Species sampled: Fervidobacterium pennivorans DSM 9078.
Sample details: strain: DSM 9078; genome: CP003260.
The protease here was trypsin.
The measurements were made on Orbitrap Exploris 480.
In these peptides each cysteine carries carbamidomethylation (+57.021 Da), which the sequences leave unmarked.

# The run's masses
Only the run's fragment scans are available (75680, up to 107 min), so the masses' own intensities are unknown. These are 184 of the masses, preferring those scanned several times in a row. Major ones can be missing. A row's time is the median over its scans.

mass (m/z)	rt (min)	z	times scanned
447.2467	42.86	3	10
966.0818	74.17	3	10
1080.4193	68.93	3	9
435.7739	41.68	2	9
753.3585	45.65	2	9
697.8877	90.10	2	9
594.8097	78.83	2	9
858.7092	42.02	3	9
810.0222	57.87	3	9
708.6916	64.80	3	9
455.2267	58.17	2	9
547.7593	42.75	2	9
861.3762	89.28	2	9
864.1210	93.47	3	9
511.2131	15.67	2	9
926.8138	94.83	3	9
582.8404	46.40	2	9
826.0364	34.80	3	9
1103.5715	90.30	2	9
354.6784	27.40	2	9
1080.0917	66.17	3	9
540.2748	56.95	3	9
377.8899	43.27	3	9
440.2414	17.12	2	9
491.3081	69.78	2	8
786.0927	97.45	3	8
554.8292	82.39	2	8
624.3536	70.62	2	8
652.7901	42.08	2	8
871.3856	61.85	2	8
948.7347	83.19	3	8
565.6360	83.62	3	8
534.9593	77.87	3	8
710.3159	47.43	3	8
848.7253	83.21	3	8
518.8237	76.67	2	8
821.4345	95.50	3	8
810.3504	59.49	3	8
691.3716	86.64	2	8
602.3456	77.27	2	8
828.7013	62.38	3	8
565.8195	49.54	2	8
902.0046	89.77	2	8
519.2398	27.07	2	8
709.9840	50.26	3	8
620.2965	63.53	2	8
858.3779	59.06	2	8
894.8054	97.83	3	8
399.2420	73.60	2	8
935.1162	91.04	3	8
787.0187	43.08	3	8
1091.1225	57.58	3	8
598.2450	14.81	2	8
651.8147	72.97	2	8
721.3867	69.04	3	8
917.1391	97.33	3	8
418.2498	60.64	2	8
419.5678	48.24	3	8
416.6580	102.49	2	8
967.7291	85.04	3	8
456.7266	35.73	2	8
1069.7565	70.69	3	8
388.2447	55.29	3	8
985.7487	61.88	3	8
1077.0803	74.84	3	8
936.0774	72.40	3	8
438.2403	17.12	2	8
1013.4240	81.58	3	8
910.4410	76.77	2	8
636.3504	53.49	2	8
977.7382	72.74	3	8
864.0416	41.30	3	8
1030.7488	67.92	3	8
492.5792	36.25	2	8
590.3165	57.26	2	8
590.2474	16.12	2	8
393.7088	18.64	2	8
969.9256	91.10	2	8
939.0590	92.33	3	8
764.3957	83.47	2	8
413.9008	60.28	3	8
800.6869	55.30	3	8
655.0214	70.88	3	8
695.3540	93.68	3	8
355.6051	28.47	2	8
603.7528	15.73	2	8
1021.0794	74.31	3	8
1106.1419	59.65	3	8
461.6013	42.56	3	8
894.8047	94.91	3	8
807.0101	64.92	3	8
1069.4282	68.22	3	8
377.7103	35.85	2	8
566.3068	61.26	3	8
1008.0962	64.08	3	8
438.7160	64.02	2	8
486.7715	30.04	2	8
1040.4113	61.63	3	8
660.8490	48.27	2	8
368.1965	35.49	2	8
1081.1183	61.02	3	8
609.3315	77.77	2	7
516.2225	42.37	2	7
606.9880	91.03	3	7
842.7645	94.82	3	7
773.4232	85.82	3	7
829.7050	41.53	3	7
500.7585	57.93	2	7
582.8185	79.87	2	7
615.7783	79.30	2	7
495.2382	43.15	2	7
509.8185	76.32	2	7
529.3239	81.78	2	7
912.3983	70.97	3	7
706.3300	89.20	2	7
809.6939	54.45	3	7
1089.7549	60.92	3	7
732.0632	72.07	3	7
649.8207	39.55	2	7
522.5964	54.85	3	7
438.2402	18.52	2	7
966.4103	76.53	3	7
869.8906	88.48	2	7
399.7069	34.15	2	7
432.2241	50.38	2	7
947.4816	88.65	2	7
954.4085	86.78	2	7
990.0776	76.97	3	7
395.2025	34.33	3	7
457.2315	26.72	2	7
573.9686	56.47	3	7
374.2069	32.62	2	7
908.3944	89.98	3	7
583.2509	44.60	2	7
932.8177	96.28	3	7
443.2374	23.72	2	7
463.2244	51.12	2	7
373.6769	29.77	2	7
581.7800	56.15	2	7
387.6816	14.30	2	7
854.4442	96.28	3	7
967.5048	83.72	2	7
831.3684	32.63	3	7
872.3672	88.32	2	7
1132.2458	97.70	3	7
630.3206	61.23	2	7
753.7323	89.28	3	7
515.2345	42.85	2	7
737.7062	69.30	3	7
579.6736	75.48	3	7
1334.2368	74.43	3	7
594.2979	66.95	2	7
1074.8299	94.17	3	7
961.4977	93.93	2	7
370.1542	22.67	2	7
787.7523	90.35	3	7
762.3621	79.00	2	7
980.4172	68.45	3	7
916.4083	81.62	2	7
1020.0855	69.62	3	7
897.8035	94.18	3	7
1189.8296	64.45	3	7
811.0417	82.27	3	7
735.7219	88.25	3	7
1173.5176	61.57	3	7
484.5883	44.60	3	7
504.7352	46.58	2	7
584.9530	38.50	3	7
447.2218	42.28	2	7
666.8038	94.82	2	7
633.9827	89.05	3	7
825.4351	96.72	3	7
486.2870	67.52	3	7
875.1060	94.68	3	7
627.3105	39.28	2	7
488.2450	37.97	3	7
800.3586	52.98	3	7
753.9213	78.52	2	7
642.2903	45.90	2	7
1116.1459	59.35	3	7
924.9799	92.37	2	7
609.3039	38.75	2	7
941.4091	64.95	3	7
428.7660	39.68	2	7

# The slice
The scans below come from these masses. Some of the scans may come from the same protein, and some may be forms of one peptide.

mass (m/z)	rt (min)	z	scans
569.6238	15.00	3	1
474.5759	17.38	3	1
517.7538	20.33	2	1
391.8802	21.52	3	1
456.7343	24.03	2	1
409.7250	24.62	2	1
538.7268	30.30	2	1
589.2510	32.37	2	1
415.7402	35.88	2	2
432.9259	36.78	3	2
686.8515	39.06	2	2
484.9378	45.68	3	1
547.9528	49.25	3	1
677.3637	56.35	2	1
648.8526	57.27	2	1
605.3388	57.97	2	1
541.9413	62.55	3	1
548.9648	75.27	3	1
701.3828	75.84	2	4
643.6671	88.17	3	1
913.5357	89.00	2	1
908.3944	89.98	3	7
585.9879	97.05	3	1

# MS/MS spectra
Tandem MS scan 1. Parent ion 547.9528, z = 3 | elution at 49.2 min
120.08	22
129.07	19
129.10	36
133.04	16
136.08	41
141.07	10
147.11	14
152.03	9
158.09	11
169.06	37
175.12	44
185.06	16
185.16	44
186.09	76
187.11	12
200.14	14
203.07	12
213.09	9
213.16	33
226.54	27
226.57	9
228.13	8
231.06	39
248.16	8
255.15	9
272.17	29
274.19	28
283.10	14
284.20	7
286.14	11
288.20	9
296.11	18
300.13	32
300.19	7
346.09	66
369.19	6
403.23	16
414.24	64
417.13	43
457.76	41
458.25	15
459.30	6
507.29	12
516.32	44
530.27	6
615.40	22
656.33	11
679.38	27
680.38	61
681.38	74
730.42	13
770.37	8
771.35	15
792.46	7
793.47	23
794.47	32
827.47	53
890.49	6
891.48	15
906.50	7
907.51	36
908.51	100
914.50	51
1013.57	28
Potential peptides:
1. DDDAVIVSPDVGGVKR (prob. 0.99)
Fragment ions:
120.08	22 n/a
129.07	19 n/a
129.10	36 n/a
133.04	16 n/a
136.08	41 n/a
141.07	10 n/a
147.11	14 n/a
152.03	9 n/a
158.09	11 y1-NH3
169.06	37 n/a
175.12	44 y1
185.06	16 n/a
185.16	44 n/a
186.09	76 n/a
187.11	12 n/a
200.14	14 n/a
203.07	12 a2
213.09	9 n/a
213.16	33 n/a
226.54	27 n/a
226.57	9 n/a
228.13	8 n/a
231.06	39 b2
248.16	8 n/a
255.15	9 n/a
272.17	29 n/a
274.19	28 n/a
283.10	14 n/a
284.20	7 int(AVI)
286.14	11 int(DAV)
288.20	9 n/a
296.11	18 n/a
300.13	32 n/a
300.19	7 int(IVS)
346.09	66 b3
369.19	6 n/a
403.23	16 n/a
414.24	64 y8 2+
417.13	43 b4
457.76	41 y9 2+
458.25	15 n/a
459.30	6 y4
507.29	12 y10 2+
516.32	44 y5
530.27	6 n/a
615.40	22 y6
656.33	11 n/a
679.38	27 n/a
680.38	61 n/a
681.38	74 n/a
730.42	13 y7
770.37	8 n/a
771.35	15 n/a
792.46	7 n/a
793.47	23 n/a
794.47	32 n/a
827.47	53 y8
890.49	6 n/a
891.48	15 n/a
906.50	7 n/a
907.51	36 n/a
908.51	100 n/a
914.50	51 y9
1013.57	28 y10

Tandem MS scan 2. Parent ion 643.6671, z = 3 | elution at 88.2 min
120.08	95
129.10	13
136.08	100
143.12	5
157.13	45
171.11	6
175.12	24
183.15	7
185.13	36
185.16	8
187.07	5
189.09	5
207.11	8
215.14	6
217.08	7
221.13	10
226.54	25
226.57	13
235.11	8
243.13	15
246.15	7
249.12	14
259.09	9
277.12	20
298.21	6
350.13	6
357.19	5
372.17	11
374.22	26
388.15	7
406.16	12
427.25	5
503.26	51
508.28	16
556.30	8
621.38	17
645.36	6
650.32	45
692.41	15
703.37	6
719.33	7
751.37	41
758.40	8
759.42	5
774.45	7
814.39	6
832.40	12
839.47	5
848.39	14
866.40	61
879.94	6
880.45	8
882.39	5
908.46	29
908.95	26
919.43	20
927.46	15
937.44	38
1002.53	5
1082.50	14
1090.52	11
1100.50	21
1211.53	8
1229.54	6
Potential peptides:
1. LGNEERIDYFALSFVR (prob. 0.99)
Fragment ions:
120.08	95 immonium F
129.10	13 n/a
136.08	100 immonium Y
143.12	5 a2
157.13	45 n/a
171.11	6 b2
175.12	24 y1
183.15	7 n/a
185.13	36 n/a
185.16	8 n/a
187.07	5 n/a
189.09	5 n/a
207.11	8 n/a
215.14	6 n/a
217.08	7 n/a
221.13	10 n/a
226.54	25 n/a
226.57	13 n/a
235.11	8 n/a
243.13	15 n/a
246.15	7 n/a
249.12	14 n/a
259.09	9 n/a
277.12	20 n/a
298.21	6 n/a
350.13	6 n/a
357.19	5 n/a
372.17	11 n/a
374.22	26 n/a
388.15	7 n/a
406.16	12 n/a
427.25	5 n/a
503.26	51 n/a
508.28	16 y4
556.30	8 n/a
621.38	17 y5
645.36	6 n/a
650.32	45 n/a
692.41	15 y6
703.37	6 n/a
719.33	7 n/a
751.37	41 n/a
758.40	8 y12 2+
759.42	5 n/a
774.45	7 n/a
814.39	6 n/a
832.40	12 n/a
839.47	5 y7
848.39	14 n/a
866.40	61 n/a
879.94	6 y14 2+
880.45	8 y14 2+ 13C
882.39	5 n/a
908.46	29 y15 2+
908.95	26 n/a
919.43	20 n/a
927.46	15 b8
937.44	38 n/a
1002.53	5 y8
1082.50	14 n/a
1090.52	11 b9
1100.50	21 n/a
1211.53	8 n/a
1229.54	6 n/a

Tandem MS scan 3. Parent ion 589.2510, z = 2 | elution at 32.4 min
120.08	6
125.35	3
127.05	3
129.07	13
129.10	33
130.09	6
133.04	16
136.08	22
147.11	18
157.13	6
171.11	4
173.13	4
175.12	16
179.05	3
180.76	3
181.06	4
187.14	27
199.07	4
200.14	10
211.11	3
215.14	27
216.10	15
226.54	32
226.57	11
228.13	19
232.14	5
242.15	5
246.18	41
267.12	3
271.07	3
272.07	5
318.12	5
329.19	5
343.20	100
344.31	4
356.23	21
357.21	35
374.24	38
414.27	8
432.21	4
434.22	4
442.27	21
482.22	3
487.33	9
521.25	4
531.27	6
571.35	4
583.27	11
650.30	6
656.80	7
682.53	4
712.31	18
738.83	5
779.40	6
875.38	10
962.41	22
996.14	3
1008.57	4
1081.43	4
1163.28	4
Potential peptides:
1. TNSYETFCR (prob. 0.99)
Fragment ions:
120.08	6 immonium F
125.35	3 n/a
127.05	3 n/a
129.07	13 n/a
129.10	33 n/a
130.09	6 n/a
133.04	16 immonium C(cam)
136.08	22 immonium Y
147.11	18 n/a
157.13	6 n/a
171.11	4 n/a
173.13	4 n/a
175.12	16 y1
179.05	3 n/a
180.76	3 n/a
181.06	4 n/a
187.14	27 n/a
199.07	4 b2-NH3
200.14	10 n/a
211.11	3 n/a
215.14	27 n/a
216.10	15 b2
226.54	32 n/a
226.57	11 n/a
228.13	19 n/a
232.14	5 n/a
242.15	5 n/a
246.18	41 n/a
267.12	3 n/a
271.07	3 n/a
272.07	5 n/a
318.12	5 y2-NH3
329.19	5 n/a
343.20	100 n/a
344.31	4 n/a
356.23	21 n/a
357.21	35 n/a
374.24	38 n/a
414.27	8 n/a
432.21	4 n/a
434.22	4 n/a
442.27	21 n/a
482.22	3 y3
487.33	9 n/a
521.25	4 n/a
531.27	6 n/a
571.35	4 n/a
583.27	11 y4
650.30	6 n/a
656.80	7 n/a
682.53	4 n/a
712.31	18 y5
738.83	5 n/a
779.40	6 n/a
875.38	10 y6
962.41	22 y7
996.14	3 n/a
1008.57	4 n/a
1081.43	4 n/a
1163.28	4 n/a

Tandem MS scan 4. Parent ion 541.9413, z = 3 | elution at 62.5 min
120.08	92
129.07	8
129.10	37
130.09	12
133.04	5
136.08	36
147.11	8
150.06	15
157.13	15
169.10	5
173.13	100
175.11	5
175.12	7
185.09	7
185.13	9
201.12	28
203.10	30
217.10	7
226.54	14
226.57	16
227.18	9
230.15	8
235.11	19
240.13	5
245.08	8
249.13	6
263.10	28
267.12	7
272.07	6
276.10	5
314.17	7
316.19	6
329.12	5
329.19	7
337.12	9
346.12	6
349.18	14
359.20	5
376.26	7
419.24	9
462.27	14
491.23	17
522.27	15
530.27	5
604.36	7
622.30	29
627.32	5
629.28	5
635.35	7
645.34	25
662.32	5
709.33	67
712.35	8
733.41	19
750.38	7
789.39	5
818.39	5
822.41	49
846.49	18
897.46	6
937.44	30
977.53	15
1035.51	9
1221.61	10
Potential peptides:
1. SLTTDEMIEEVTKK (prob. 0.99)
Fragment ions:
120.08	92 n/a
129.07	8 n/a
129.10	37 y1-H2O
130.09	12 y1-NH3
133.04	5 n/a
136.08	36 n/a
147.11	8 y1
150.06	15 n/a
157.13	15 n/a
169.10	5 n/a
173.13	100 a2
175.11	5 n/a
175.12	7 n/a
185.09	7 n/a
185.13	9 n/a
201.12	28 b2
203.10	30 n/a
217.10	7 n/a
226.54	14 n/a
226.57	16 n/a
227.18	9 n/a
230.15	8 n/a
235.11	19 n/a
240.13	5 n/a
245.08	8 n/a
249.13	6 n/a
263.10	28 n/a
267.12	7 n/a
272.07	6 n/a
276.10	5 n/a
314.17	7 n/a
316.19	6 int(LTT)
329.12	5 n/a
329.19	7 n/a
337.12	9 n/a
346.12	6 int(TDE)
349.18	14 n/a
359.20	5 n/a
376.26	7 y3
419.24	9 n/a
462.27	14 n/a
491.23	17 n/a
522.27	15 n/a
530.27	5 n/a
604.36	7 y5
622.30	29 n/a
627.32	5 n/a
629.28	5 b6-H2O
635.35	7 n/a
645.34	25 n/a
662.32	5 n/a
709.33	67 n/a
712.35	8 y12 2+
733.41	19 y6
750.38	7 n/a
789.39	5 n/a
818.39	5 n/a
822.41	49 n/a
846.49	18 y7
897.46	6 n/a
937.44	30 n/a
977.53	15 y8
1035.51	9 n/a
1221.61	10 y10

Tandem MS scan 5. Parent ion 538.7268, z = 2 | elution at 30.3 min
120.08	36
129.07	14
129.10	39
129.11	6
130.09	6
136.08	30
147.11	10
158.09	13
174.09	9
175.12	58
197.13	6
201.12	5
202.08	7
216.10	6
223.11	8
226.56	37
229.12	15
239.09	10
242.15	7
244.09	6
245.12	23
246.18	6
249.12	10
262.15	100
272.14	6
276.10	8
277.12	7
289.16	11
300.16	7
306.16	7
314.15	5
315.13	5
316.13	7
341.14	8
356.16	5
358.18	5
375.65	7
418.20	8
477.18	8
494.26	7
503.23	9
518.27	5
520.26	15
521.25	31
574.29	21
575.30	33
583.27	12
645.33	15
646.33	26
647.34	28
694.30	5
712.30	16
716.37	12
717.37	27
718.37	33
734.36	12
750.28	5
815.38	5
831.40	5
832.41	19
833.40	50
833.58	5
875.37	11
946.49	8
Relative to scan 3, this peptide measures about 101.05 Da lighter. Shared peaks include that scan's y1, y4, y5 and y6.
Potential peptides:
1. NSYETFCR (prob. 0.98)
Fragment ions:
120.08	36 immonium F
129.07	14 n/a
129.10	39 n/a
129.11	6 immonium R
130.09	6 n/a
136.08	30 immonium Y
147.11	10 n/a
158.09	13 y1-NH3
174.09	9 a2
175.12	58 y1
197.13	6 n/a
201.12	5 n/a
202.08	7 b2
216.10	6 n/a
223.11	8 n/a
226.56	37 n/a
229.12	15 n/a
239.09	10 n/a
242.15	7 n/a
244.09	6 n/a
245.12	23 n/a
246.18	6 n/a
249.12	10 n/a
262.15	100 n/a
272.14	6 n/a
276.10	8 n/a
277.12	7 n/a
289.16	11 n/a
300.16	7 n/a
306.16	7 n/a
314.15	5 n/a
315.13	5 n/a
316.13	7 n/a
341.14	8 n/a
356.16	5 n/a
358.18	5 n/a
375.65	7 n/a
418.20	8 n/a
477.18	8 n/a
494.26	7 n/a
503.23	9 n/a
518.27	5 n/a
520.26	15 n/a
521.25	31 n/a
574.29	21 n/a
575.30	33 n/a
583.27	12 y4
645.33	15 n/a
646.33	26 n/a
647.34	28 n/a
694.30	5 y5-H2O
712.30	16 y5
716.37	12 n/a
717.37	27 n/a
718.37	33 n/a
734.36	12 n/a
750.28	5 n/a
815.38	5 n/a
831.40	5 n/a
832.41	19 n/a
833.40	50 n/a
833.58	5 n/a
875.37	11 y6
946.49	8 n/a

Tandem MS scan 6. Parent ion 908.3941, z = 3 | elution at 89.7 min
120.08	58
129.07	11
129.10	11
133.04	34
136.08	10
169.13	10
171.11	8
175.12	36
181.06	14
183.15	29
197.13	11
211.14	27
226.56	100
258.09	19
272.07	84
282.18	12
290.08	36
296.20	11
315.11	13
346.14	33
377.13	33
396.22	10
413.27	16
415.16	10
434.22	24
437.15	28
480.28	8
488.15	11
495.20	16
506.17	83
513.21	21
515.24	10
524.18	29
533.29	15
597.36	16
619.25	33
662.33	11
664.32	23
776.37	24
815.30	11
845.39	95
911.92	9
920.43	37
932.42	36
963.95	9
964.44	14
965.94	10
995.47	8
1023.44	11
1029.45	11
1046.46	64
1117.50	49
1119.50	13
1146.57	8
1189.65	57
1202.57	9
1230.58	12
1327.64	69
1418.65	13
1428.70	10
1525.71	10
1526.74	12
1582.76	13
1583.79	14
Potential peptides: unassigned

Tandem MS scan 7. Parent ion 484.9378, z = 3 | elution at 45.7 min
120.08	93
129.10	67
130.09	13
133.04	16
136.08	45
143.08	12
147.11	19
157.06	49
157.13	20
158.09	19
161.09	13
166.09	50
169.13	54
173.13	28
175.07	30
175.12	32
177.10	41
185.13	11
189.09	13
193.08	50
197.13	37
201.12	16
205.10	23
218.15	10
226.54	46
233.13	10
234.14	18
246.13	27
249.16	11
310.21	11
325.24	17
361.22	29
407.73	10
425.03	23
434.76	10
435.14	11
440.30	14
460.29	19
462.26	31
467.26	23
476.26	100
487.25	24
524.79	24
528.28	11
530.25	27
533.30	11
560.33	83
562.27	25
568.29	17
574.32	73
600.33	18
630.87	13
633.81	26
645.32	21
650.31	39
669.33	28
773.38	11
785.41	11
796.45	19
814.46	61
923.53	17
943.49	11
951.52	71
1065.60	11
Potential peptides:
1. RVIACITHPVLSS (prob. 0.99)
Fragment ions:
120.08	93 b2-NH3 2+
129.10	67 n/a
130.09	13 n/a
133.04	16 immonium C(cam)
136.08	45 n/a
143.08	12 n/a
147.11	19 n/a
157.06	49 n/a
157.13	20 n/a
158.09	19 n/a
161.09	13 n/a
166.09	50 n/a
169.13	54 n/a
173.13	28 n/a
175.07	30 y2-H2O
175.12	32 n/a
177.10	41 n/a
185.13	11 n/a
189.09	13 n/a
193.08	50 y2
197.13	37 n/a
201.12	16 n/a
205.10	23 n/a
218.15	10 n/a
226.54	46 n/a
233.13	10 n/a
234.14	18 n/a
246.13	27 n/a
249.16	11 n/a
310.21	11 int(PVL)
325.24	17 n/a
361.22	29 n/a
407.73	10 b7 2+
425.03	23 n/a
434.76	10 n/a
435.14	11 n/a
440.30	14 b4
460.29	19 n/a
462.26	31 n/a
467.26	23 b8-H2O 2+
476.26	100 b8 2+
487.25	24 n/a
524.79	24 b9 2+
528.28	11 n/a
530.25	27 n/a
533.30	11 n/a
560.33	83 n/a
562.27	25 n/a
568.29	17 n/a
574.32	73 b10 2+
600.33	18 b5
630.87	13 b11 2+
633.81	26 n/a
645.32	21 n/a
650.31	39 n/a
669.33	28 n/a
773.38	11 n/a
785.41	11 n/a
796.45	19 b7-H2O
814.46	61 b7
923.53	17 a8
943.49	11 n/a
951.52	71 b8
1065.60	11 n/a

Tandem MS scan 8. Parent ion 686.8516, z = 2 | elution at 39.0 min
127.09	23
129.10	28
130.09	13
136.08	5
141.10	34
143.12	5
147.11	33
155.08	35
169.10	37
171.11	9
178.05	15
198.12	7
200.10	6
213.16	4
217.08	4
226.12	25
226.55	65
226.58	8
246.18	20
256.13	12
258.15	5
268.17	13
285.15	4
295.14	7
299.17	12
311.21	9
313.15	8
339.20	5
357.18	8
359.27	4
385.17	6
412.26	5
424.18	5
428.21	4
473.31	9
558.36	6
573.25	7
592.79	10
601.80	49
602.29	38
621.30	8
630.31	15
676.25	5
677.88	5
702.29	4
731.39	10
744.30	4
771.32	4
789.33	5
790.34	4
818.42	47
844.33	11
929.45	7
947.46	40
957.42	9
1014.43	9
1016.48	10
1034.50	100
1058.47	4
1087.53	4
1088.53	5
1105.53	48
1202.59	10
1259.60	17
Potential peptides:
1. IGPASESEENIVK (prob. 0.99)
Fragment ions:
127.09	23 int(GP-CO)
129.10	28 y1-H2O
130.09	13 y1-NH3
136.08	5 n/a
141.10	34 int(PA-CO)
143.12	5 a2
147.11	33 y1
155.08	35 int(GP)
169.10	37 int(PA)
171.11	9 b2
178.05	15 n/a
198.12	7 n/a
200.10	6 n/a
213.16	4 int(IV)
217.08	4 int(SE)
226.12	25 int(GPA)
226.55	65 n/a
226.58	8 n/a
246.18	20 y2
256.13	12 int(PAS)
258.15	5 n/a
268.17	13 b3
285.15	4 n/a
295.14	7 n/a
299.17	12 n/a
311.21	9 a4
313.15	8 int(GPAS)
339.20	5 b4
357.18	8 int(ENI)
359.27	4 y3
385.17	6 int(PASE)
412.26	5 n/a
424.18	5 n/a
428.21	4 n/a
473.31	9 y4
558.36	6 n/a
573.25	7 n/a
592.79	10 y11-H2O 2+
601.80	49 y11 2+
602.29	38 n/a
621.30	8 y12-H2O 2+
630.31	15 y12 2+
676.25	5 n/a
677.88	5 n/a
702.29	4 n/a
731.39	10 y6
744.30	4 n/a
771.32	4 n/a
789.33	5 n/a
790.34	4 n/a
818.42	47 y7
844.33	11 n/a
929.45	7 y8-H2O
947.46	40 y8
957.42	9 n/a
1014.43	9 b10
1016.48	10 y9-H2O
1034.50	100 y9
1058.47	4 n/a
1087.53	4 y10-H2O
1088.53	5 y10-H2O 13C
1105.53	48 y10
1202.59	10 y11
1259.60	17 y12

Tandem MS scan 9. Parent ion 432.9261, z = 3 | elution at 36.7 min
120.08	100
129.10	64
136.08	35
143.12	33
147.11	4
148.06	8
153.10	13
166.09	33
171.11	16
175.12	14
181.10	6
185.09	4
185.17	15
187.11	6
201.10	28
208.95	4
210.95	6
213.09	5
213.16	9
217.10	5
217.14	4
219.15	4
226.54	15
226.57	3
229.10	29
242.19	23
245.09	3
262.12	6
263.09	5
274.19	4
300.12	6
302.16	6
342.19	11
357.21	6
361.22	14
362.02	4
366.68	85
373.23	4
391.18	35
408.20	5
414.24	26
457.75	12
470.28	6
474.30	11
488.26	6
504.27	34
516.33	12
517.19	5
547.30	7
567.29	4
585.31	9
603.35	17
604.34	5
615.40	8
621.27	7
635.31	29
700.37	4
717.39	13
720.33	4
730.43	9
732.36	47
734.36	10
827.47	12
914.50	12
Compared with scan 1, this peptide measures about 345.08 Da lighter. Recurring here: that scan's y1, y5, y6, y7, y8, y8 2+, y9 and y9 2+.
Potential peptides:
1. AVIVSPDVGGVKR (prob. 0.99)
Fragment ions:
120.08	100 n/a
129.10	64 n/a
136.08	35 n/a
143.12	33 a2
147.11	4 n/a
148.06	8 n/a
153.10	13 b2-H2O
166.09	33 n/a
171.11	16 b2
175.12	14 y1
181.10	6 n/a
185.09	4 n/a
185.17	15 n/a
187.11	6 n/a
201.10	28 n/a
208.95	4 n/a
210.95	6 n/a
213.09	5 n/a
213.16	9 n/a
217.10	5 n/a
217.14	4 n/a
219.15	4 n/a
226.54	15 n/a
226.57	3 n/a
229.10	29 n/a
242.19	23 n/a
245.09	3 n/a
262.12	6 n/a
263.09	5 n/a
274.19	4 n/a
300.12	6 n/a
302.16	6 n/a
342.19	11 n/a
357.21	6 n/a
361.22	14 n/a
362.02	4 n/a
366.68	85 n/a
373.23	4 n/a
391.18	35 n/a
408.20	5 n/a
414.24	26 y8 2+
457.75	12 y9 2+
470.28	6 n/a
474.30	11 n/a
488.26	6 n/a
504.27	34 n/a
516.33	12 y5
517.19	5 n/a
547.30	7 n/a
567.29	4 n/a
585.31	9 n/a
603.35	17 n/a
604.34	5 n/a
615.40	8 y6
621.27	7 n/a
635.31	29 n/a
700.37	4 n/a
717.39	13 n/a
720.33	4 n/a
730.43	9 y7
732.36	47 n/a
734.36	10 n/a
827.47	12 y8
914.50	12 y9

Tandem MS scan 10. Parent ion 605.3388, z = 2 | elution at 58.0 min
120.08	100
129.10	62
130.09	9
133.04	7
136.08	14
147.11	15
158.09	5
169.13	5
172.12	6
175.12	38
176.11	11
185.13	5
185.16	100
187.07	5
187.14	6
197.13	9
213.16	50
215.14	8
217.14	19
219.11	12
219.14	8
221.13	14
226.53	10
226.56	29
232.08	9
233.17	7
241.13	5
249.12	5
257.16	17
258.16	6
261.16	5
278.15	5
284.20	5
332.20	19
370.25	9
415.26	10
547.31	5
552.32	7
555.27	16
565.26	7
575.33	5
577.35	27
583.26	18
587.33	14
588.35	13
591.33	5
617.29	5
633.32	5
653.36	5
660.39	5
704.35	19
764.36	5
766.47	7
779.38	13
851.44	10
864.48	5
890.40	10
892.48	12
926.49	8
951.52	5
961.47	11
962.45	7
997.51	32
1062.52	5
Potential peptides:
1. VIACITHPVLS (prob. 0.99)
Fragment ions:
120.08	100 n/a
129.10	62 n/a
130.09	9 n/a
133.04	7 immonium C(cam)
136.08	14 n/a
147.11	15 n/a
158.09	5 n/a
169.13	5 n/a
172.12	6 n/a
175.12	38 n/a
176.11	11 n/a
185.13	5 n/a
185.16	100 a2
187.07	5 n/a
187.14	6 n/a
197.13	9 n/a
213.16	50 b2
215.14	8 n/a
217.14	19 n/a
219.11	12 n/a
219.14	8 y2
221.13	14 n/a
226.53	10 n/a
226.56	29 n/a
232.08	9 n/a
233.17	7 n/a
241.13	5 n/a
249.12	5 n/a
257.16	17 n/a
258.16	6 n/a
261.16	5 n/a
278.15	5 n/a
284.20	5 b3
332.20	19 n/a
370.25	9 n/a
415.26	10 y4
547.31	5 n/a
552.32	7 y5
555.27	16 n/a
565.26	7 n/a
575.33	5 n/a
577.35	27 n/a
583.26	18 n/a
587.33	14 n/a
588.35	13 n/a
591.33	5 n/a
617.29	5 n/a
633.32	5 n/a
653.36	5 y6
660.39	5 n/a
704.35	19 n/a
764.36	5 n/a
766.47	7 n/a
779.38	13 n/a
851.44	10 n/a
864.48	5 a8
890.40	10 n/a
892.48	12 b8
926.49	8 y8
951.52	5 n/a
961.47	11 n/a
962.45	7 n/a
997.51	32 y9
1062.52	5 n/a

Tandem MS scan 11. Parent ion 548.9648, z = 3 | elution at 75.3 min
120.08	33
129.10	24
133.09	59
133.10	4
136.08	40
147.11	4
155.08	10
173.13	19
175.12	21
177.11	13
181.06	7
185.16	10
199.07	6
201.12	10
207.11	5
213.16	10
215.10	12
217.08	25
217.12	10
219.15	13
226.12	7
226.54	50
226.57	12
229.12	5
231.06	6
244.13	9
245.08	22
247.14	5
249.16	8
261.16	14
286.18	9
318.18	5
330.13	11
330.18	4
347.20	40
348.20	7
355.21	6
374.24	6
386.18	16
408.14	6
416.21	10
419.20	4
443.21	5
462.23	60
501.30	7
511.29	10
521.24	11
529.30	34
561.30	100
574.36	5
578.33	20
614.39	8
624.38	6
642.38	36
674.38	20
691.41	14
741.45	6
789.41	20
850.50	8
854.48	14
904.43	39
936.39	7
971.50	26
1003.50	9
Potential peptides:
1. DKTAIIVDDIVDTAR (prob. 0.99)
Fragment ions:
120.08	33 n/a
129.10	24 n/a
133.09	59 n/a
133.10	4 n/a
136.08	40 n/a
147.11	4 n/a
155.08	10 n/a
173.13	19 n/a
175.12	21 y1
177.11	13 n/a
181.06	7 n/a
185.16	10 int(IV-CO)
199.07	6 int(DT-H2O)
201.12	10 n/a
207.11	5 n/a
213.16	10 int(IV)
215.10	12 int(VD)
217.08	25 int(DT)
217.12	10 n/a
219.15	13 n/a
226.12	7 b2-H2O
226.54	50 n/a
226.57	12 n/a
229.12	5 n/a
231.06	6 int(DD)
244.13	9 b2
245.08	22 n/a
247.14	5 n/a
249.16	8 n/a
261.16	14 n/a
286.18	9 int(TAI)
318.18	5 n/a
330.13	11 int(VDD)
330.18	4 y3-NH3
347.20	40 y3
348.20	7 n/a
355.21	6 n/a
374.24	6 n/a
386.18	16 n/a
408.14	6 n/a
416.21	10 b4
419.20	4 n/a
443.21	5 int(IVDD)
462.23	60 y4
501.30	7 a5
511.29	10 b5-H2O
521.24	11 n/a
529.30	34 b5
561.30	100 y5
574.36	5 n/a
578.33	20 n/a
614.39	8 a6
624.38	6 b6-H2O
642.38	36 b6
674.38	20 y6
691.41	14 n/a
741.45	6 b7
789.41	20 y7
850.50	8 n/a
854.48	14 n/a
904.43	39 y8
936.39	7 n/a
971.50	26 b9
1003.50	9 y9
Probably mixed in: DEYLGFLNK, 2+, precursor 549.78. Ions: y1 147.11, b2 245.08, y2 261.16, y3 374.24, b3 408.14, y5 578.33, y6 691.41, y7 854.48

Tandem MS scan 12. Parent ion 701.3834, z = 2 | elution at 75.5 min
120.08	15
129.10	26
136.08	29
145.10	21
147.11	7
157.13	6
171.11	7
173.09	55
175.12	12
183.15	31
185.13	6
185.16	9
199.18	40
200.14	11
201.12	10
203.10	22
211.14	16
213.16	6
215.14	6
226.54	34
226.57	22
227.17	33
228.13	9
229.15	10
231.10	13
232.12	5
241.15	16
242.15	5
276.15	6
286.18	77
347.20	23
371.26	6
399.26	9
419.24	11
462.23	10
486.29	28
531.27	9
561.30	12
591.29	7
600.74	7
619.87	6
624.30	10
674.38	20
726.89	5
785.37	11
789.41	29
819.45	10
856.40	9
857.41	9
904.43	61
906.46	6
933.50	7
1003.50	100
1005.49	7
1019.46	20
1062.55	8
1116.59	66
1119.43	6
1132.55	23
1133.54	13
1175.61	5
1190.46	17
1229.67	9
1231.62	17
Compared with scan 11, this peptide measures about 243.12 Da lighter. Recurring here: scan 11's y1, y3, y4, y5, y6, y7, y8 and y9. Shifted by that mass: scan 11's b4 to 173.09 (b2 here), b5 to 286.18 (b3 here), b6 to 399.26 (b4 here).
Potential peptides:
1. TAIIVDDIVDTAR (prob. 0.99)
Fragment ions:
120.08	15 n/a
129.10	26 n/a
136.08	29 n/a
145.10	21 a2
147.11	7 n/a
157.13	6 int(AI-CO)
171.11	7 n/a
173.09	55 b2
175.12	12 y1
183.15	31 n/a
185.13	6 int(AI)
185.16	9 int(IV-CO)
199.18	40 int(II-CO)
200.14	11 n/a
201.12	10 n/a
203.10	22 n/a
211.14	16 n/a
213.16	6 int(IV)
215.14	6 n/a
226.54	34 n/a
226.57	22 n/a
227.17	33 int(II)
228.13	9 n/a
229.15	10 n/a
231.10	13 n/a
232.12	5 n/a
241.15	16 n/a
242.15	5 n/a
276.15	6 n/a
286.18	77 b3
347.20	23 y3
371.26	6 a4
399.26	9 b4
419.24	11 n/a
462.23	10 y4
486.29	28 n/a
531.27	9 n/a
561.30	12 y5
591.29	7 n/a
600.74	7 n/a
619.87	6 n/a
624.30	10 n/a
674.38	20 y6
726.89	5 n/a
785.37	11 n/a
789.41	29 y7
819.45	10 n/a
856.40	9 n/a
857.41	9 n/a
904.43	61 y8
906.46	6 n/a
933.50	7 n/a
1003.50	100 y9
1005.49	7 n/a
1019.46	20 n/a
1062.55	8 n/a
1116.59	66 y10
1119.43	6 n/a
1132.55	23 n/a
1133.54	13 n/a
1175.61	5 n/a
1190.46	17 n/a
1229.67	9 y11
1231.62	17 n/a
Probably mixed in: TEQGDLNLVLYAGHGDFPR, 3+, precursor 701.35. Ions: b2 231.10, y3 419.24, y5 591.29, y7 785.37, y8 856.40, y10 1132.55, y11 1231.62

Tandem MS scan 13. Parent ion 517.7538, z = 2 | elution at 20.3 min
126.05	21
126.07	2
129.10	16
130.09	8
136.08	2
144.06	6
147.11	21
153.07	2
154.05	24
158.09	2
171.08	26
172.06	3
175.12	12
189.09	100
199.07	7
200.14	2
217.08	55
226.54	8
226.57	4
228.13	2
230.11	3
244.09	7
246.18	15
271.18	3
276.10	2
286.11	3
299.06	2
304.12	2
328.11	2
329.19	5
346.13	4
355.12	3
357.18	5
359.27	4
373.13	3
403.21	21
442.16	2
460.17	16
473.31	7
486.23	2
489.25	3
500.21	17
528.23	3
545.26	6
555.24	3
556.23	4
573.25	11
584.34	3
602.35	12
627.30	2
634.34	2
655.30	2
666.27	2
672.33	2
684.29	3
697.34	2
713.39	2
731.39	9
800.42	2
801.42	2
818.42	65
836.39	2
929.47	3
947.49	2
Relative to scan 8, this peptide measures about 338.20 Da lighter. Shared peaks include that scan's y1, y2, y3, y4, y6 and y7.
Potential peptides:
1. SESEENIVK (prob. 0.99)
Fragment ions:
126.05	21 n/a
126.07	2 n/a
129.10	16 y1-H2O
130.09	8 y1-NH3
136.08	2 n/a
144.06	6 n/a
147.11	21 y1
153.07	2 n/a
154.05	24 n/a
158.09	2 n/a
171.08	26 n/a
172.06	3 n/a
175.12	12 n/a
189.09	100 a2
199.07	7 b2-H2O
200.14	2 int(NI-CO)
217.08	55 b2
226.54	8 n/a
226.57	4 n/a
228.13	2 int(NI)
230.11	3 n/a
244.09	7 int(EN)
246.18	15 y2
271.18	3 n/a
276.10	2 n/a
286.11	3 b3-H2O
299.06	2 n/a
304.12	2 b3
328.11	2 int(ESE-H2O)
329.19	5 n/a
346.13	4 int(ESE)
355.12	3 int(EEN-H2O)
357.18	5 int(ENI)
359.27	4 y3
373.13	3 int(EEN)
403.21	21 n/a
442.16	2 n/a
460.17	16 int(SEEN)
473.31	7 y4
486.23	2 n/a
489.25	3 n/a
500.21	17 n/a
528.23	3 n/a
545.26	6 n/a
555.24	3 n/a
556.23	4 n/a
573.25	11 n/a
584.34	3 y5-H2O
602.35	12 y5
627.30	2 n/a
634.34	2 n/a
655.30	2 n/a
666.27	2 n/a
672.33	2 n/a
684.29	3 n/a
697.34	2 n/a
713.39	2 y6-H2O
731.39	9 y6
800.42	2 y7-H2O
801.42	2 n/a
818.42	65 y7
836.39	2 n/a
929.47	3 n/a
947.49	2 n/a

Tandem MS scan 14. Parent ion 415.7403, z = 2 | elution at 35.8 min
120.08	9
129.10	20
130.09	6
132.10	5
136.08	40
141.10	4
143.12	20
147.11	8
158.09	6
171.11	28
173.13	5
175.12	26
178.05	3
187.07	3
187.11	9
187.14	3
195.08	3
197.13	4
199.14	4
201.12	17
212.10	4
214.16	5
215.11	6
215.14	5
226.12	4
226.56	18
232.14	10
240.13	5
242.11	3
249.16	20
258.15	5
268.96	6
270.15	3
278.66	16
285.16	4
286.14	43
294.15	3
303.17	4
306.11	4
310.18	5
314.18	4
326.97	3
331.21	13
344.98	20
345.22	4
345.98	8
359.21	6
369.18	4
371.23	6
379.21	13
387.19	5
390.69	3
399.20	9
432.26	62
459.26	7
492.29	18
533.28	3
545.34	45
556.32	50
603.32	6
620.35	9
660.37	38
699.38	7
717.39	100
Potential peptides:
1. LGDITVGR (prob. 0.99)
Fragment ions:
120.08	9 n/a
129.10	20 n/a
130.09	6 n/a
132.10	5 n/a
136.08	40 n/a
141.10	4 n/a
143.12	20 a2
147.11	8 n/a
158.09	6 y1-NH3
171.11	28 b2
173.13	5 int(TV-CO)
175.12	26 y1
178.05	3 n/a
187.07	3 n/a
187.11	9 n/a
187.14	3 int(IT-CO)
195.08	3 n/a
197.13	4 int(IT-H2O)
199.14	4 n/a
201.12	17 int(TV)
212.10	4 n/a
214.16	5 n/a
215.11	6 y2-NH3
215.14	5 int(IT)
226.12	4 n/a
226.56	18 n/a
232.14	10 y2
240.13	5 n/a
242.11	3 n/a
249.16	20 n/a
258.15	5 a3
268.96	6 n/a
270.15	3 n/a
278.66	16 n/a
285.16	4 n/a
286.14	43 b3
294.15	3 n/a
303.17	4 n/a
306.11	4 n/a
310.18	5 n/a
314.18	4 y3-NH3
326.97	3 n/a
331.21	13 y3
344.98	20 n/a
345.22	4 n/a
345.98	8 n/a
359.21	6 n/a
369.18	4 n/a
371.23	6 int(ITVG)
379.21	13 n/a
387.19	5 int(GDIT)
390.69	3 n/a
399.20	9 n/a
432.26	62 y4
459.26	7 n/a
492.29	18 n/a
533.28	3 n/a
545.34	45 y5
556.32	50 n/a
603.32	6 n/a
620.35	9 n/a
660.37	38 y6
699.38	7 y7-H2O
717.39	100 y7

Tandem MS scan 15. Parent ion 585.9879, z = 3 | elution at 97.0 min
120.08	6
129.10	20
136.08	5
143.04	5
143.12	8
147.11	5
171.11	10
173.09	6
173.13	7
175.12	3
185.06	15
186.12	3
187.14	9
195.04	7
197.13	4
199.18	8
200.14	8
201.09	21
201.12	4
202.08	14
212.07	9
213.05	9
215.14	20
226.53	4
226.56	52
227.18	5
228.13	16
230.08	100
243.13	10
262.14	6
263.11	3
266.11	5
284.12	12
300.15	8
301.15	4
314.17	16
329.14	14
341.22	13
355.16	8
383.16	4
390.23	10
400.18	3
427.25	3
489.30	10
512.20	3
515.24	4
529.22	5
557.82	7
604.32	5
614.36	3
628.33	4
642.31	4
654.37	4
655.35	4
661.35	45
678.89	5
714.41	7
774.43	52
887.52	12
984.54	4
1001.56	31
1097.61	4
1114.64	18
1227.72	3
Potential peptides:
1. DNVAEILNIIGDVKDK (prob. 0.99)
Fragment ions:
120.08	6 n/a
129.10	20 y1-H2O
136.08	5 n/a
143.04	5 n/a
143.12	8 int(VA-CO)
147.11	5 y1
171.11	10 int(VA)
173.09	6 int(AE-CO)
173.13	7 n/a
175.12	3 n/a
185.06	15 n/a
186.12	3 n/a
187.14	9 n/a
195.04	7 n/a
197.13	4 n/a
199.18	8 int(IL-CO)
200.14	8 int(LN-CO)
201.09	21 int(AE)
201.12	4 n/a
202.08	14 a2
212.07	9 b2-H2O
213.05	9 b2-NH3
215.14	20 int(EI-CO)
226.53	4 n/a
226.56	52 n/a
227.18	5 int(IL)
228.13	16 int(LN)
230.08	100 b2
243.13	10 int(EI)
262.14	6 y2
263.11	3 n/a
266.11	5 n/a
284.12	12 n/a
300.15	8 int(VAE)
301.15	4 a3
314.17	16 int(AEI)
329.14	14 b3
341.22	13 int(ILN)
355.16	8 n/a
383.16	4 b4-NH3
390.23	10 y3
400.18	3 b4
427.25	3 int(AEIL)
489.30	10 y4
512.20	3 b5-NH3
515.24	4 n/a
529.22	5 b5
557.82	7 y10 2+
604.32	5 y5
614.36	3 y11 2+
628.33	4 n/a
642.31	4 b6
654.37	4 n/a
655.35	4 n/a
661.35	45 y6
678.89	5 y12 2+
714.41	7 y13 2+
774.43	52 y7
887.52	12 y8
984.54	4 y9-NH3
1001.56	31 y9
1097.61	4 y10-NH3
1114.64	18 y10
1227.72	3 y11

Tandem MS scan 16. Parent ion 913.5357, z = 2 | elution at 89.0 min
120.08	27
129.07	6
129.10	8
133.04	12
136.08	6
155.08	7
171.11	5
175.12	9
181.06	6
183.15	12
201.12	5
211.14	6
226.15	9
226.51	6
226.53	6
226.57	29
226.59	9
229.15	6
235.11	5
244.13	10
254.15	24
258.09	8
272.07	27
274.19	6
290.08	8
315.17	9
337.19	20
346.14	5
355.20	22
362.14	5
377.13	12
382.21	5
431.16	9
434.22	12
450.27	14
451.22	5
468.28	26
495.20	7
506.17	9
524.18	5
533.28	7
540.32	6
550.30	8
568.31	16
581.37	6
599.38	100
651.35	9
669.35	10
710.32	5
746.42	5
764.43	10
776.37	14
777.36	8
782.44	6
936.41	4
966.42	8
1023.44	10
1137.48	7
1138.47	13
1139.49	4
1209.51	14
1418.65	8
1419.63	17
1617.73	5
Potential peptides: unknown

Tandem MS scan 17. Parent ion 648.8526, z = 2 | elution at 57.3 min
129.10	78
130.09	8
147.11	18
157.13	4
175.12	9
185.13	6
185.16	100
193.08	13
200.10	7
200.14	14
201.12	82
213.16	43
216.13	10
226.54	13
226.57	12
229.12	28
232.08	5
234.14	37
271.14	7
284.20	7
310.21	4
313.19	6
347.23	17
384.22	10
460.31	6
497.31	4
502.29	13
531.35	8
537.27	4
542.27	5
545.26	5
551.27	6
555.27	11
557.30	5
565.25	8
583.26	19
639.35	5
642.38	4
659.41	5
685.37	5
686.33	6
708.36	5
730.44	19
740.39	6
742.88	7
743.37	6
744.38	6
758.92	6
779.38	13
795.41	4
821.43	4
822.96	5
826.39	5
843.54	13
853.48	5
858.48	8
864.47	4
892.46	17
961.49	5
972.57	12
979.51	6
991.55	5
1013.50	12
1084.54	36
Compared with scan 10, the neutral mass is about 87.03 Da heavier. The peaks in common include scan 10's b2, b3 and b8. Moved by the same mass: scan 10's y4 to 502.29 (y5 here), y5 to 639.35 (y6 here), y6 to 740.39 (y7 here), y8 to 1013.50 (y9 here), y9 to 1084.54 (y10 here).
Potential peptides:
1. VIACITHPVLSS (prob. 0.99)
Fragment ions:
129.10	78 n/a
130.09	8 n/a
147.11	18 n/a
157.13	4 n/a
175.12	9 n/a
185.13	6 n/a
185.16	100 a2
193.08	13 y2
200.10	7 n/a
200.14	14 n/a
201.12	82 n/a
213.16	43 b2
216.13	10 n/a
226.54	13 n/a
226.57	12 n/a
229.12	28 n/a
232.08	5 n/a
234.14	37 n/a
271.14	7 n/a
284.20	7 b3
310.21	4 int(PVL)
313.19	6 n/a
347.23	17 n/a
384.22	10 n/a
460.31	6 n/a
497.31	4 n/a
502.29	13 y5
531.35	8 n/a
537.27	4 n/a
542.27	5 n/a
545.26	5 n/a
551.27	6 n/a
555.27	11 n/a
557.30	5 n/a
565.25	8 n/a
583.26	19 n/a
639.35	5 y6
642.38	4 n/a
659.41	5 n/a
685.37	5 n/a
686.33	6 n/a
708.36	5 n/a
730.44	19 n/a
740.39	6 y7
742.88	7 n/a
743.37	6 n/a
744.38	6 n/a
758.92	6 n/a
779.38	13 n/a
795.41	4 b7
821.43	4 n/a
822.96	5 n/a
826.39	5 n/a
843.54	13 n/a
853.48	5 y8
858.48	8 n/a
864.47	4 a8
892.46	17 b8
961.49	5 n/a
972.57	12 n/a
979.51	6 n/a
991.55	5 b9
1013.50	12 y9
1084.54	36 y10

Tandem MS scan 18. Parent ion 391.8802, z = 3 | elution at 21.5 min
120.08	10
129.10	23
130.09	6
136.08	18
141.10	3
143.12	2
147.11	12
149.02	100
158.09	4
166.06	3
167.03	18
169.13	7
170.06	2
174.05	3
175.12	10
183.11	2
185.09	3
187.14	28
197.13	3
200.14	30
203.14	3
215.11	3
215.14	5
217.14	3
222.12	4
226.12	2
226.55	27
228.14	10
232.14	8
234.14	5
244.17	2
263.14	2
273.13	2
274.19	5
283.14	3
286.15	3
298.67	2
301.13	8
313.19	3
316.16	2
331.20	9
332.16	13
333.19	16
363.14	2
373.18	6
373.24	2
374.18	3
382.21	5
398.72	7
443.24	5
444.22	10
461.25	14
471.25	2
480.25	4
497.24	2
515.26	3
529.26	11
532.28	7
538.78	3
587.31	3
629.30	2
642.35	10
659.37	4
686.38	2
Potential peptides:
1. TIYHQSLPSK (prob. 0.99)
Fragment ions:
120.08	10 n/a
129.10	23 y1-H2O
130.09	6 y1-NH3
136.08	18 immonium Y
141.10	3 n/a
143.12	2 n/a
147.11	12 y1
149.02	100 n/a
158.09	4 n/a
166.06	3 n/a
167.03	18 n/a
169.13	7 n/a
170.06	2 n/a
174.05	3 n/a
175.12	10 n/a
183.11	2 n/a
185.09	3 n/a
187.14	28 a2
197.13	3 b2-H2O
200.14	30 n/a
203.14	3 n/a
215.11	3 n/a
215.14	5 b2
217.14	3 n/a
222.12	4 n/a
226.12	2 n/a
226.55	27 n/a
228.14	10 n/a
232.14	8 n/a
234.14	5 y2
244.17	2 n/a
263.14	2 n/a
273.13	2 n/a
274.19	5 n/a
283.14	3 n/a
286.15	3 n/a
298.67	2 n/a
301.13	8 n/a
313.19	3 y3-H2O
316.16	2 n/a
331.20	9 y3
332.16	13 n/a
333.19	16 n/a
363.14	2 n/a
373.18	6 n/a
373.24	2 n/a
374.18	3 n/a
382.21	5 n/a
398.72	7 y7 2+
443.24	5 n/a
444.22	10 n/a
461.25	14 n/a
471.25	2 n/a
480.25	4 y8 2+
497.24	2 b4-H2O
515.26	3 b4
529.26	11 n/a
532.28	7 n/a
538.78	3 n/a
587.31	3 parent 2+
629.30	2 n/a
642.35	10 y6-NH3
659.37	4 y6
686.38	2 n/a

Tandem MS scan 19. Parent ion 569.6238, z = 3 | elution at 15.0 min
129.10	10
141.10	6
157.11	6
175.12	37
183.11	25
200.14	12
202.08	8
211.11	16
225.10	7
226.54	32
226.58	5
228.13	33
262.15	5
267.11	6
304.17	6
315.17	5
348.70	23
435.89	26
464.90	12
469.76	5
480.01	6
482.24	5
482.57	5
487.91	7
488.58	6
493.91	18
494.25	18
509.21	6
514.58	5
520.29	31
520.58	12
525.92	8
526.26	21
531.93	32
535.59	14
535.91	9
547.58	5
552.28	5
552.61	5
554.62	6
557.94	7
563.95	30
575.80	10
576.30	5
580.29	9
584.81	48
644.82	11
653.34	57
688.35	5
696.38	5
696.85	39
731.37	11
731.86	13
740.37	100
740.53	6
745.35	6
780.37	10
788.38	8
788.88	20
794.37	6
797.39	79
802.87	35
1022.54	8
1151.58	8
Potential peptides:
1. LNSSHETIEVHRER (prob. 0.99)
Fragment ions:
129.10	10 n/a
141.10	6 n/a
157.11	6 y1-H2O
175.12	37 y1
183.11	25 n/a
200.14	12 a2
202.08	8 int(NS)
211.11	16 b2-NH3
225.10	7 int(SH)
226.54	32 n/a
226.58	5 n/a
228.13	33 b2
262.15	5 n/a
267.11	6 int(HE)
304.17	6 n/a
315.17	5 b3
348.70	23 y5 2+
435.89	26 n/a
464.90	12 y11 3+
469.76	5 y7 2+
480.01	6 n/a
482.24	5 n/a
482.57	5 n/a
487.91	7 n/a
488.58	6 n/a
493.91	18 y12 3+
494.25	18 y12 3+ 13C
509.21	6 n/a
514.58	5 n/a
520.29	31 y8 2+
520.58	12 n/a
525.92	8 n/a
526.26	21 n/a
531.93	32 y13 3+
535.59	14 n/a
535.91	9 n/a
547.58	5 n/a
552.28	5 n/a
552.61	5 n/a
554.62	6 n/a
557.94	7 n/a
563.95	30 parent-NH3 3+
575.80	10 y9-H2O 2+
576.30	5 y9-NH3 2+
580.29	9 y4-NH3
584.81	48 y9 2+
644.82	11 y10-NH3 2+
653.34	57 y10 2+
688.35	5 n/a
696.38	5 y5
696.85	39 y11 2+
731.37	11 y12-H2O 2+
731.86	13 y12-H2O 2+ 13C
740.37	100 y12 2+
740.53	6 n/a
745.35	6 n/a
780.37	10 n/a
788.38	8 y13-H2O 2+
788.88	20 y13-NH3 2+
794.37	6 n/a
797.39	79 y13 2+
802.87	35 n/a
1022.54	8 y8-NH3
1151.58	8 y9-NH3

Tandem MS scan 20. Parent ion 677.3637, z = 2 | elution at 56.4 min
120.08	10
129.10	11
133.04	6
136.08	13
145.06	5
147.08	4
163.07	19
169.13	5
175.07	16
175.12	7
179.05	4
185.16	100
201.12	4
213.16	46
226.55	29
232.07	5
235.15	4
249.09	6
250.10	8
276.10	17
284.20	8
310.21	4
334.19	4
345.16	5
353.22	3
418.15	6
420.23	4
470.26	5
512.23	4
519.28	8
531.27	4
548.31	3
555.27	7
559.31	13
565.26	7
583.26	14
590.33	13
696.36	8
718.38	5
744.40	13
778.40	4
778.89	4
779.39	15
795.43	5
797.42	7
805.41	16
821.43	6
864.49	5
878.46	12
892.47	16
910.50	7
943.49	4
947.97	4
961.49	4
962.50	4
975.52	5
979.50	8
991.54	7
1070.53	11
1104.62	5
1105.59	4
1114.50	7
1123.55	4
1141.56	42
Against scan 17, this peptide measures about 57.02 Da heavier. The peaks in common include that scan's b2, b3, b7, b8 and b9. Moved by the same mass: that scan's y2 to 250.10 (y3 here), y5 to 559.31 (y6 here), y6 to 696.36 (y7 here), y7 to 797.42 (y8 here), y8 to 910.50 (y9 here).
Potential peptides:
1. VIACITHPVLSSG (prob. 0.99)
Fragment ions:
120.08	10 n/a
129.10	11 n/a
133.04	6 immonium C(cam)
136.08	13 n/a
145.06	5 y2-H2O
147.08	4 int(SS-CO)
163.07	19 y2
169.13	5 n/a
175.07	16 int(SS)
175.12	7 n/a
179.05	4 n/a
185.16	100 a2
201.12	4 int(LS)
213.16	46 b2
226.55	29 n/a
232.07	5 n/a
235.15	4 n/a
249.09	6 n/a
250.10	8 y3
276.10	17 n/a
284.20	8 b3
310.21	4 n/a
334.19	4 int(HPV)
345.16	5 int(IAC)
353.22	3 n/a
418.15	6 n/a
420.23	4 n/a
470.26	5 n/a
512.23	4 int(CITH)
519.28	8 n/a
531.27	4 n/a
548.31	3 n/a
555.27	7 n/a
559.31	13 y6
565.26	7 n/a
583.26	14 n/a
590.33	13 n/a
696.36	8 y7
718.38	5 n/a
744.40	13 n/a
778.40	4 n/a
778.89	4 n/a
779.39	15 n/a
795.43	5 b7
797.42	7 y8
805.41	16 n/a
821.43	6 n/a
864.49	5 n/a
878.46	12 n/a
892.47	16 b8
910.50	7 y9
943.49	4 n/a
947.97	4 n/a
961.49	4 n/a
962.50	4 n/a
975.52	5 n/a
979.50	8 n/a
991.54	7 b9
1070.53	11 y10
1104.62	5 b10
1105.59	4 n/a
1114.50	7 n/a
1123.55	4 y11-H2O
1141.56	42 y11

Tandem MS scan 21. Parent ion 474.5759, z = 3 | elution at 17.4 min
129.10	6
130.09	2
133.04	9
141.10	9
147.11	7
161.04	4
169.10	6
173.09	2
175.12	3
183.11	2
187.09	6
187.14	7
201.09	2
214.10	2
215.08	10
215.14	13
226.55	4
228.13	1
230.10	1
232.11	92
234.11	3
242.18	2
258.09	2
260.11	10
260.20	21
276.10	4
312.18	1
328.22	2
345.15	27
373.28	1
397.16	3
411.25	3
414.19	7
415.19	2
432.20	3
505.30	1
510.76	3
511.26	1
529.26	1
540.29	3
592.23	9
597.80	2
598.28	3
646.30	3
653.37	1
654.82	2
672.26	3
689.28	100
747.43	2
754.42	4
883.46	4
Relative to scan 19, the neutral mass is about 285.14 Da lighter. Shared peaks include scan 19's b2 and y1. Shifted by that mass, divided by the ion's charge: that scan's y5 to 411.25 (y3 here), y10 2+ to 510.76 (y8 2+ here), y12 2+ to 597.80 (y10 2+ here), y13 2+ to 654.82 (y11 2+ here).
Potential peptides:
1. LNSSHETIEVHR (prob. 0.90)
Fragment ions:
129.10	6 n/a
130.09	2 n/a
133.04	9 n/a
141.10	9 n/a
147.11	7 n/a
161.04	4 n/a
169.10	6 n/a
173.09	2 n/a
175.12	3 y1
183.11	2 n/a
187.09	6 n/a
187.14	7 n/a
201.09	2 n/a
214.10	2 n/a
215.08	10 n/a
215.14	13 n/a
226.55	4 n/a
228.13	1 b2
230.10	1 n/a
232.11	92 n/a
234.11	3 n/a
242.18	2 n/a
258.09	2 n/a
260.11	10 n/a
260.20	21 n/a
276.10	4 n/a
312.18	1 y2
328.22	2 n/a
345.15	27 n/a
373.28	1 n/a
397.16	3 n/a
411.25	3 y3
414.19	7 n/a
415.19	2 n/a
432.20	3 n/a
505.30	1 n/a
510.76	3 y8 2+
511.26	1 n/a
529.26	1 n/a
540.29	3 y4
592.23	9 n/a
597.80	2 y10 2+
598.28	3 n/a
646.30	3 y11-NH3 2+
653.37	1 y5
654.82	2 y11 2+
672.26	3 n/a
689.28	100 n/a
747.43	2 n/a
754.42	4 y6
883.46	4 y7

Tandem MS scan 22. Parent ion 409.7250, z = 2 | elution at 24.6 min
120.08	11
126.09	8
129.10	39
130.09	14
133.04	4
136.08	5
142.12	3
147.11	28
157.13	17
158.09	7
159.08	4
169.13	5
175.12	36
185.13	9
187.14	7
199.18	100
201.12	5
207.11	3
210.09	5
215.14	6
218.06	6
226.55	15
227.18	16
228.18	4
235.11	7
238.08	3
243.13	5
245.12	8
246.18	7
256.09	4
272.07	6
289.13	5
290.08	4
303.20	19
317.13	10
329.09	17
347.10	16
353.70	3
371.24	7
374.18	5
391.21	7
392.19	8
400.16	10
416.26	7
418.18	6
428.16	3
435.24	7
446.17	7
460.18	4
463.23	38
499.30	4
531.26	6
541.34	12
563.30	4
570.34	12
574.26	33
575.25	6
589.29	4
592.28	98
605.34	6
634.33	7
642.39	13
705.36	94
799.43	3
Potential peptides:
1. LLECGVK (prob. 0.98)
Fragment ions:
120.08	11 n/a
126.09	8 n/a
129.10	39 y1-H2O
130.09	14 y1-NH3
133.04	4 immonium C(cam)
136.08	5 n/a
142.12	3 n/a
147.11	28 y1
157.13	17 n/a
158.09	7 n/a
159.08	4 n/a
169.13	5 n/a
175.12	36 n/a
185.13	9 n/a
187.14	7 n/a
199.18	100 a2
201.12	5 n/a
207.11	3 n/a
210.09	5 n/a
215.14	6 int(LE-CO)
218.06	6 int(CG)
226.55	15 n/a
227.18	16 b2
228.18	4 n/a
235.11	7 n/a
238.08	3 n/a
243.13	5 int(LE)
245.12	8 n/a
246.18	7 y2
256.09	4 n/a
272.07	6 int(EC-H2O)
289.13	5 n/a
290.08	4 int(EC)
303.20	19 y3
317.13	10 int(CGV)
329.09	17 int(ECG-H2O)
347.10	16 int(ECG)
353.70	3 n/a
371.24	7 n/a
374.18	5 n/a
391.21	7 n/a
392.19	8 n/a
400.16	10 n/a
416.26	7 n/a
418.18	6 n/a
428.16	3 n/a
435.24	7 n/a
446.17	7 n/a
460.18	4 int(LECG)
463.23	38 y4
499.30	4 n/a
531.26	6 n/a
541.34	12 n/a
563.30	4 n/a
570.34	12 n/a
574.26	33 y5-H2O
575.25	6 y5-NH3
589.29	4 n/a
592.28	98 y5
605.34	6 n/a
634.33	7 n/a
642.39	13 n/a
705.36	94 y6
799.43	3 n/a
Probably mixed in: ALAM[Oxidation]GALR, 2+, precursor 409.73. Ions: y1 175.12, b2 185.13, y4 416.26, b6 531.26, y5 563.30, y6 634.33

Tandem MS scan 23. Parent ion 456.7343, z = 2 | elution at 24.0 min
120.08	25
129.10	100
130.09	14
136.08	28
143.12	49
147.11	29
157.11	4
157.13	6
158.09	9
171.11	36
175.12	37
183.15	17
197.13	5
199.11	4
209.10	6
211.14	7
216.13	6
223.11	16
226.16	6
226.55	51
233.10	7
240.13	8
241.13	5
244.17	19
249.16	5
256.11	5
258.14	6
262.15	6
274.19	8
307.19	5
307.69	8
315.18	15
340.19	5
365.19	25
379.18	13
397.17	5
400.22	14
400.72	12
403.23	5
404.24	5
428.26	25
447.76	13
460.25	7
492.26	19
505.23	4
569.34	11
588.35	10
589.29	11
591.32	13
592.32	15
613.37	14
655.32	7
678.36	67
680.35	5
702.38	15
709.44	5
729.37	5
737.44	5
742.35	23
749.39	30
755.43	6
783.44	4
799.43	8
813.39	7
Potential peptides:
1. VASYIGM[Oxidation]R (prob. 0.99)
Fragment ions:
120.08	25 n/a
129.10	100 n/a
130.09	14 n/a
136.08	28 immonium Y
143.12	49 a2
147.11	29 n/a
157.11	4 y1-H2O
157.13	6 n/a
158.09	9 y1-NH3
171.11	36 b2
175.12	37 y1
183.15	17 n/a
197.13	5 n/a
199.11	4 n/a
209.10	6 n/a
211.14	7 n/a
216.13	6 n/a
223.11	16 n/a
226.16	6 n/a
226.55	51 n/a
233.10	7 n/a
240.13	8 b3-H2O
241.13	5 n/a
244.17	19 n/a
249.16	5 n/a
256.11	5 n/a
258.14	6 b3
262.15	6 n/a
274.19	8 n/a
307.19	5 n/a
307.69	8 n/a
315.18	15 y3-CH4SO
340.19	5 n/a
365.19	25 n/a
379.18	13 y3
397.17	5 n/a
400.22	14 n/a
400.72	12 n/a
403.23	5 n/a
404.24	5 n/a
428.26	25 y4-CH4SO
447.76	13 n/a
460.25	7 n/a
492.26	19 y4
505.23	4 n/a
569.34	11 n/a
588.35	10 n/a
589.29	11 n/a
591.32	13 y5-CH4SO
592.32	15 n/a
613.37	14 n/a
655.32	7 y5
678.36	67 y6-CH4SO
680.35	5 n/a
702.38	15 n/a
709.44	5 n/a
729.37	5 n/a
737.44	5 n/a
742.35	23 y6
749.39	30 y7-CH4SO
755.43	6 n/a
783.44	4 n/a
799.43	8 n/a
813.39	7 y7

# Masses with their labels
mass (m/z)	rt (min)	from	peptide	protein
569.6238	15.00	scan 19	LNSSHETIEVHRER	Pyruvate kinase (H9UCW0)
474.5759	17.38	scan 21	LNSSHETIEVHR	Pyruvate kinase (H9UCW0)
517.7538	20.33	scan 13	SESEENIVK	Pyruvate kinase (H9UCW0)
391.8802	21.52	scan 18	TIYHQSLPSK	prs
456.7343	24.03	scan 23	VASYIGM[Oxidation]R	prs
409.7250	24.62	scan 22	LLECGVK	Pyruvate kinase (H9UCW0)
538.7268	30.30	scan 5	NSYETFCR	Pyruvate kinase (H9UCW0)
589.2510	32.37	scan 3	TNSYETFCR	Pyruvate kinase (H9UCW0)
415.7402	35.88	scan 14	LGDITVGR	prs
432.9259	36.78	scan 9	AVIVSPDVGGVKR	prs
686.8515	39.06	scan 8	IGPASESEENIVK	Pyruvate kinase (H9UCW0)
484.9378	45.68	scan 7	RVIACITHPVLSS	prs
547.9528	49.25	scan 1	DDDAVIVSPDVGGVKR	prs
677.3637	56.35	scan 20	VIACITHPVLSSG	prs
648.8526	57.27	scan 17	VIACITHPVLSS	prs
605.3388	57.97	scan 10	VIACITHPVLS	prs
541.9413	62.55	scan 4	SLTTDEMIEEVTKK	Pyruvate kinase (H9UCW0)
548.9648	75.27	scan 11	DKTAIIVDDIVDTAR	prs
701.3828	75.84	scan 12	TAIIVDDIVDTAR	prs
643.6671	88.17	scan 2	LGNEERIDYFALSFVR	Pyruvate kinase (H9UCW0)
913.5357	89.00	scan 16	unknown	-
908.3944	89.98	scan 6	unknown	-
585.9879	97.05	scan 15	DNVAEILNIIGDVKDK	prs

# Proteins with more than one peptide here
- Scans 1, 7, 9, 10, 11, 12, 14, 15, 17, 18, 20 and 23: 12 peptides of Ribose-phosphate pyrophosphokinase (prs, H9UBV1). These scans cover residues 23-38, 166-181, 203-231, 247-260 and 278-287 of its 315 residues.
- Scans 2, 3, 4, 5, 8, 13, 19, 21 and 22: 9 peptides of Pyruvate kinase (Ferpe_1273, H9UCW0). These scans cover residues 10-29, 33-46, 180-195, 399-407 and 422-435 of its 471 residues.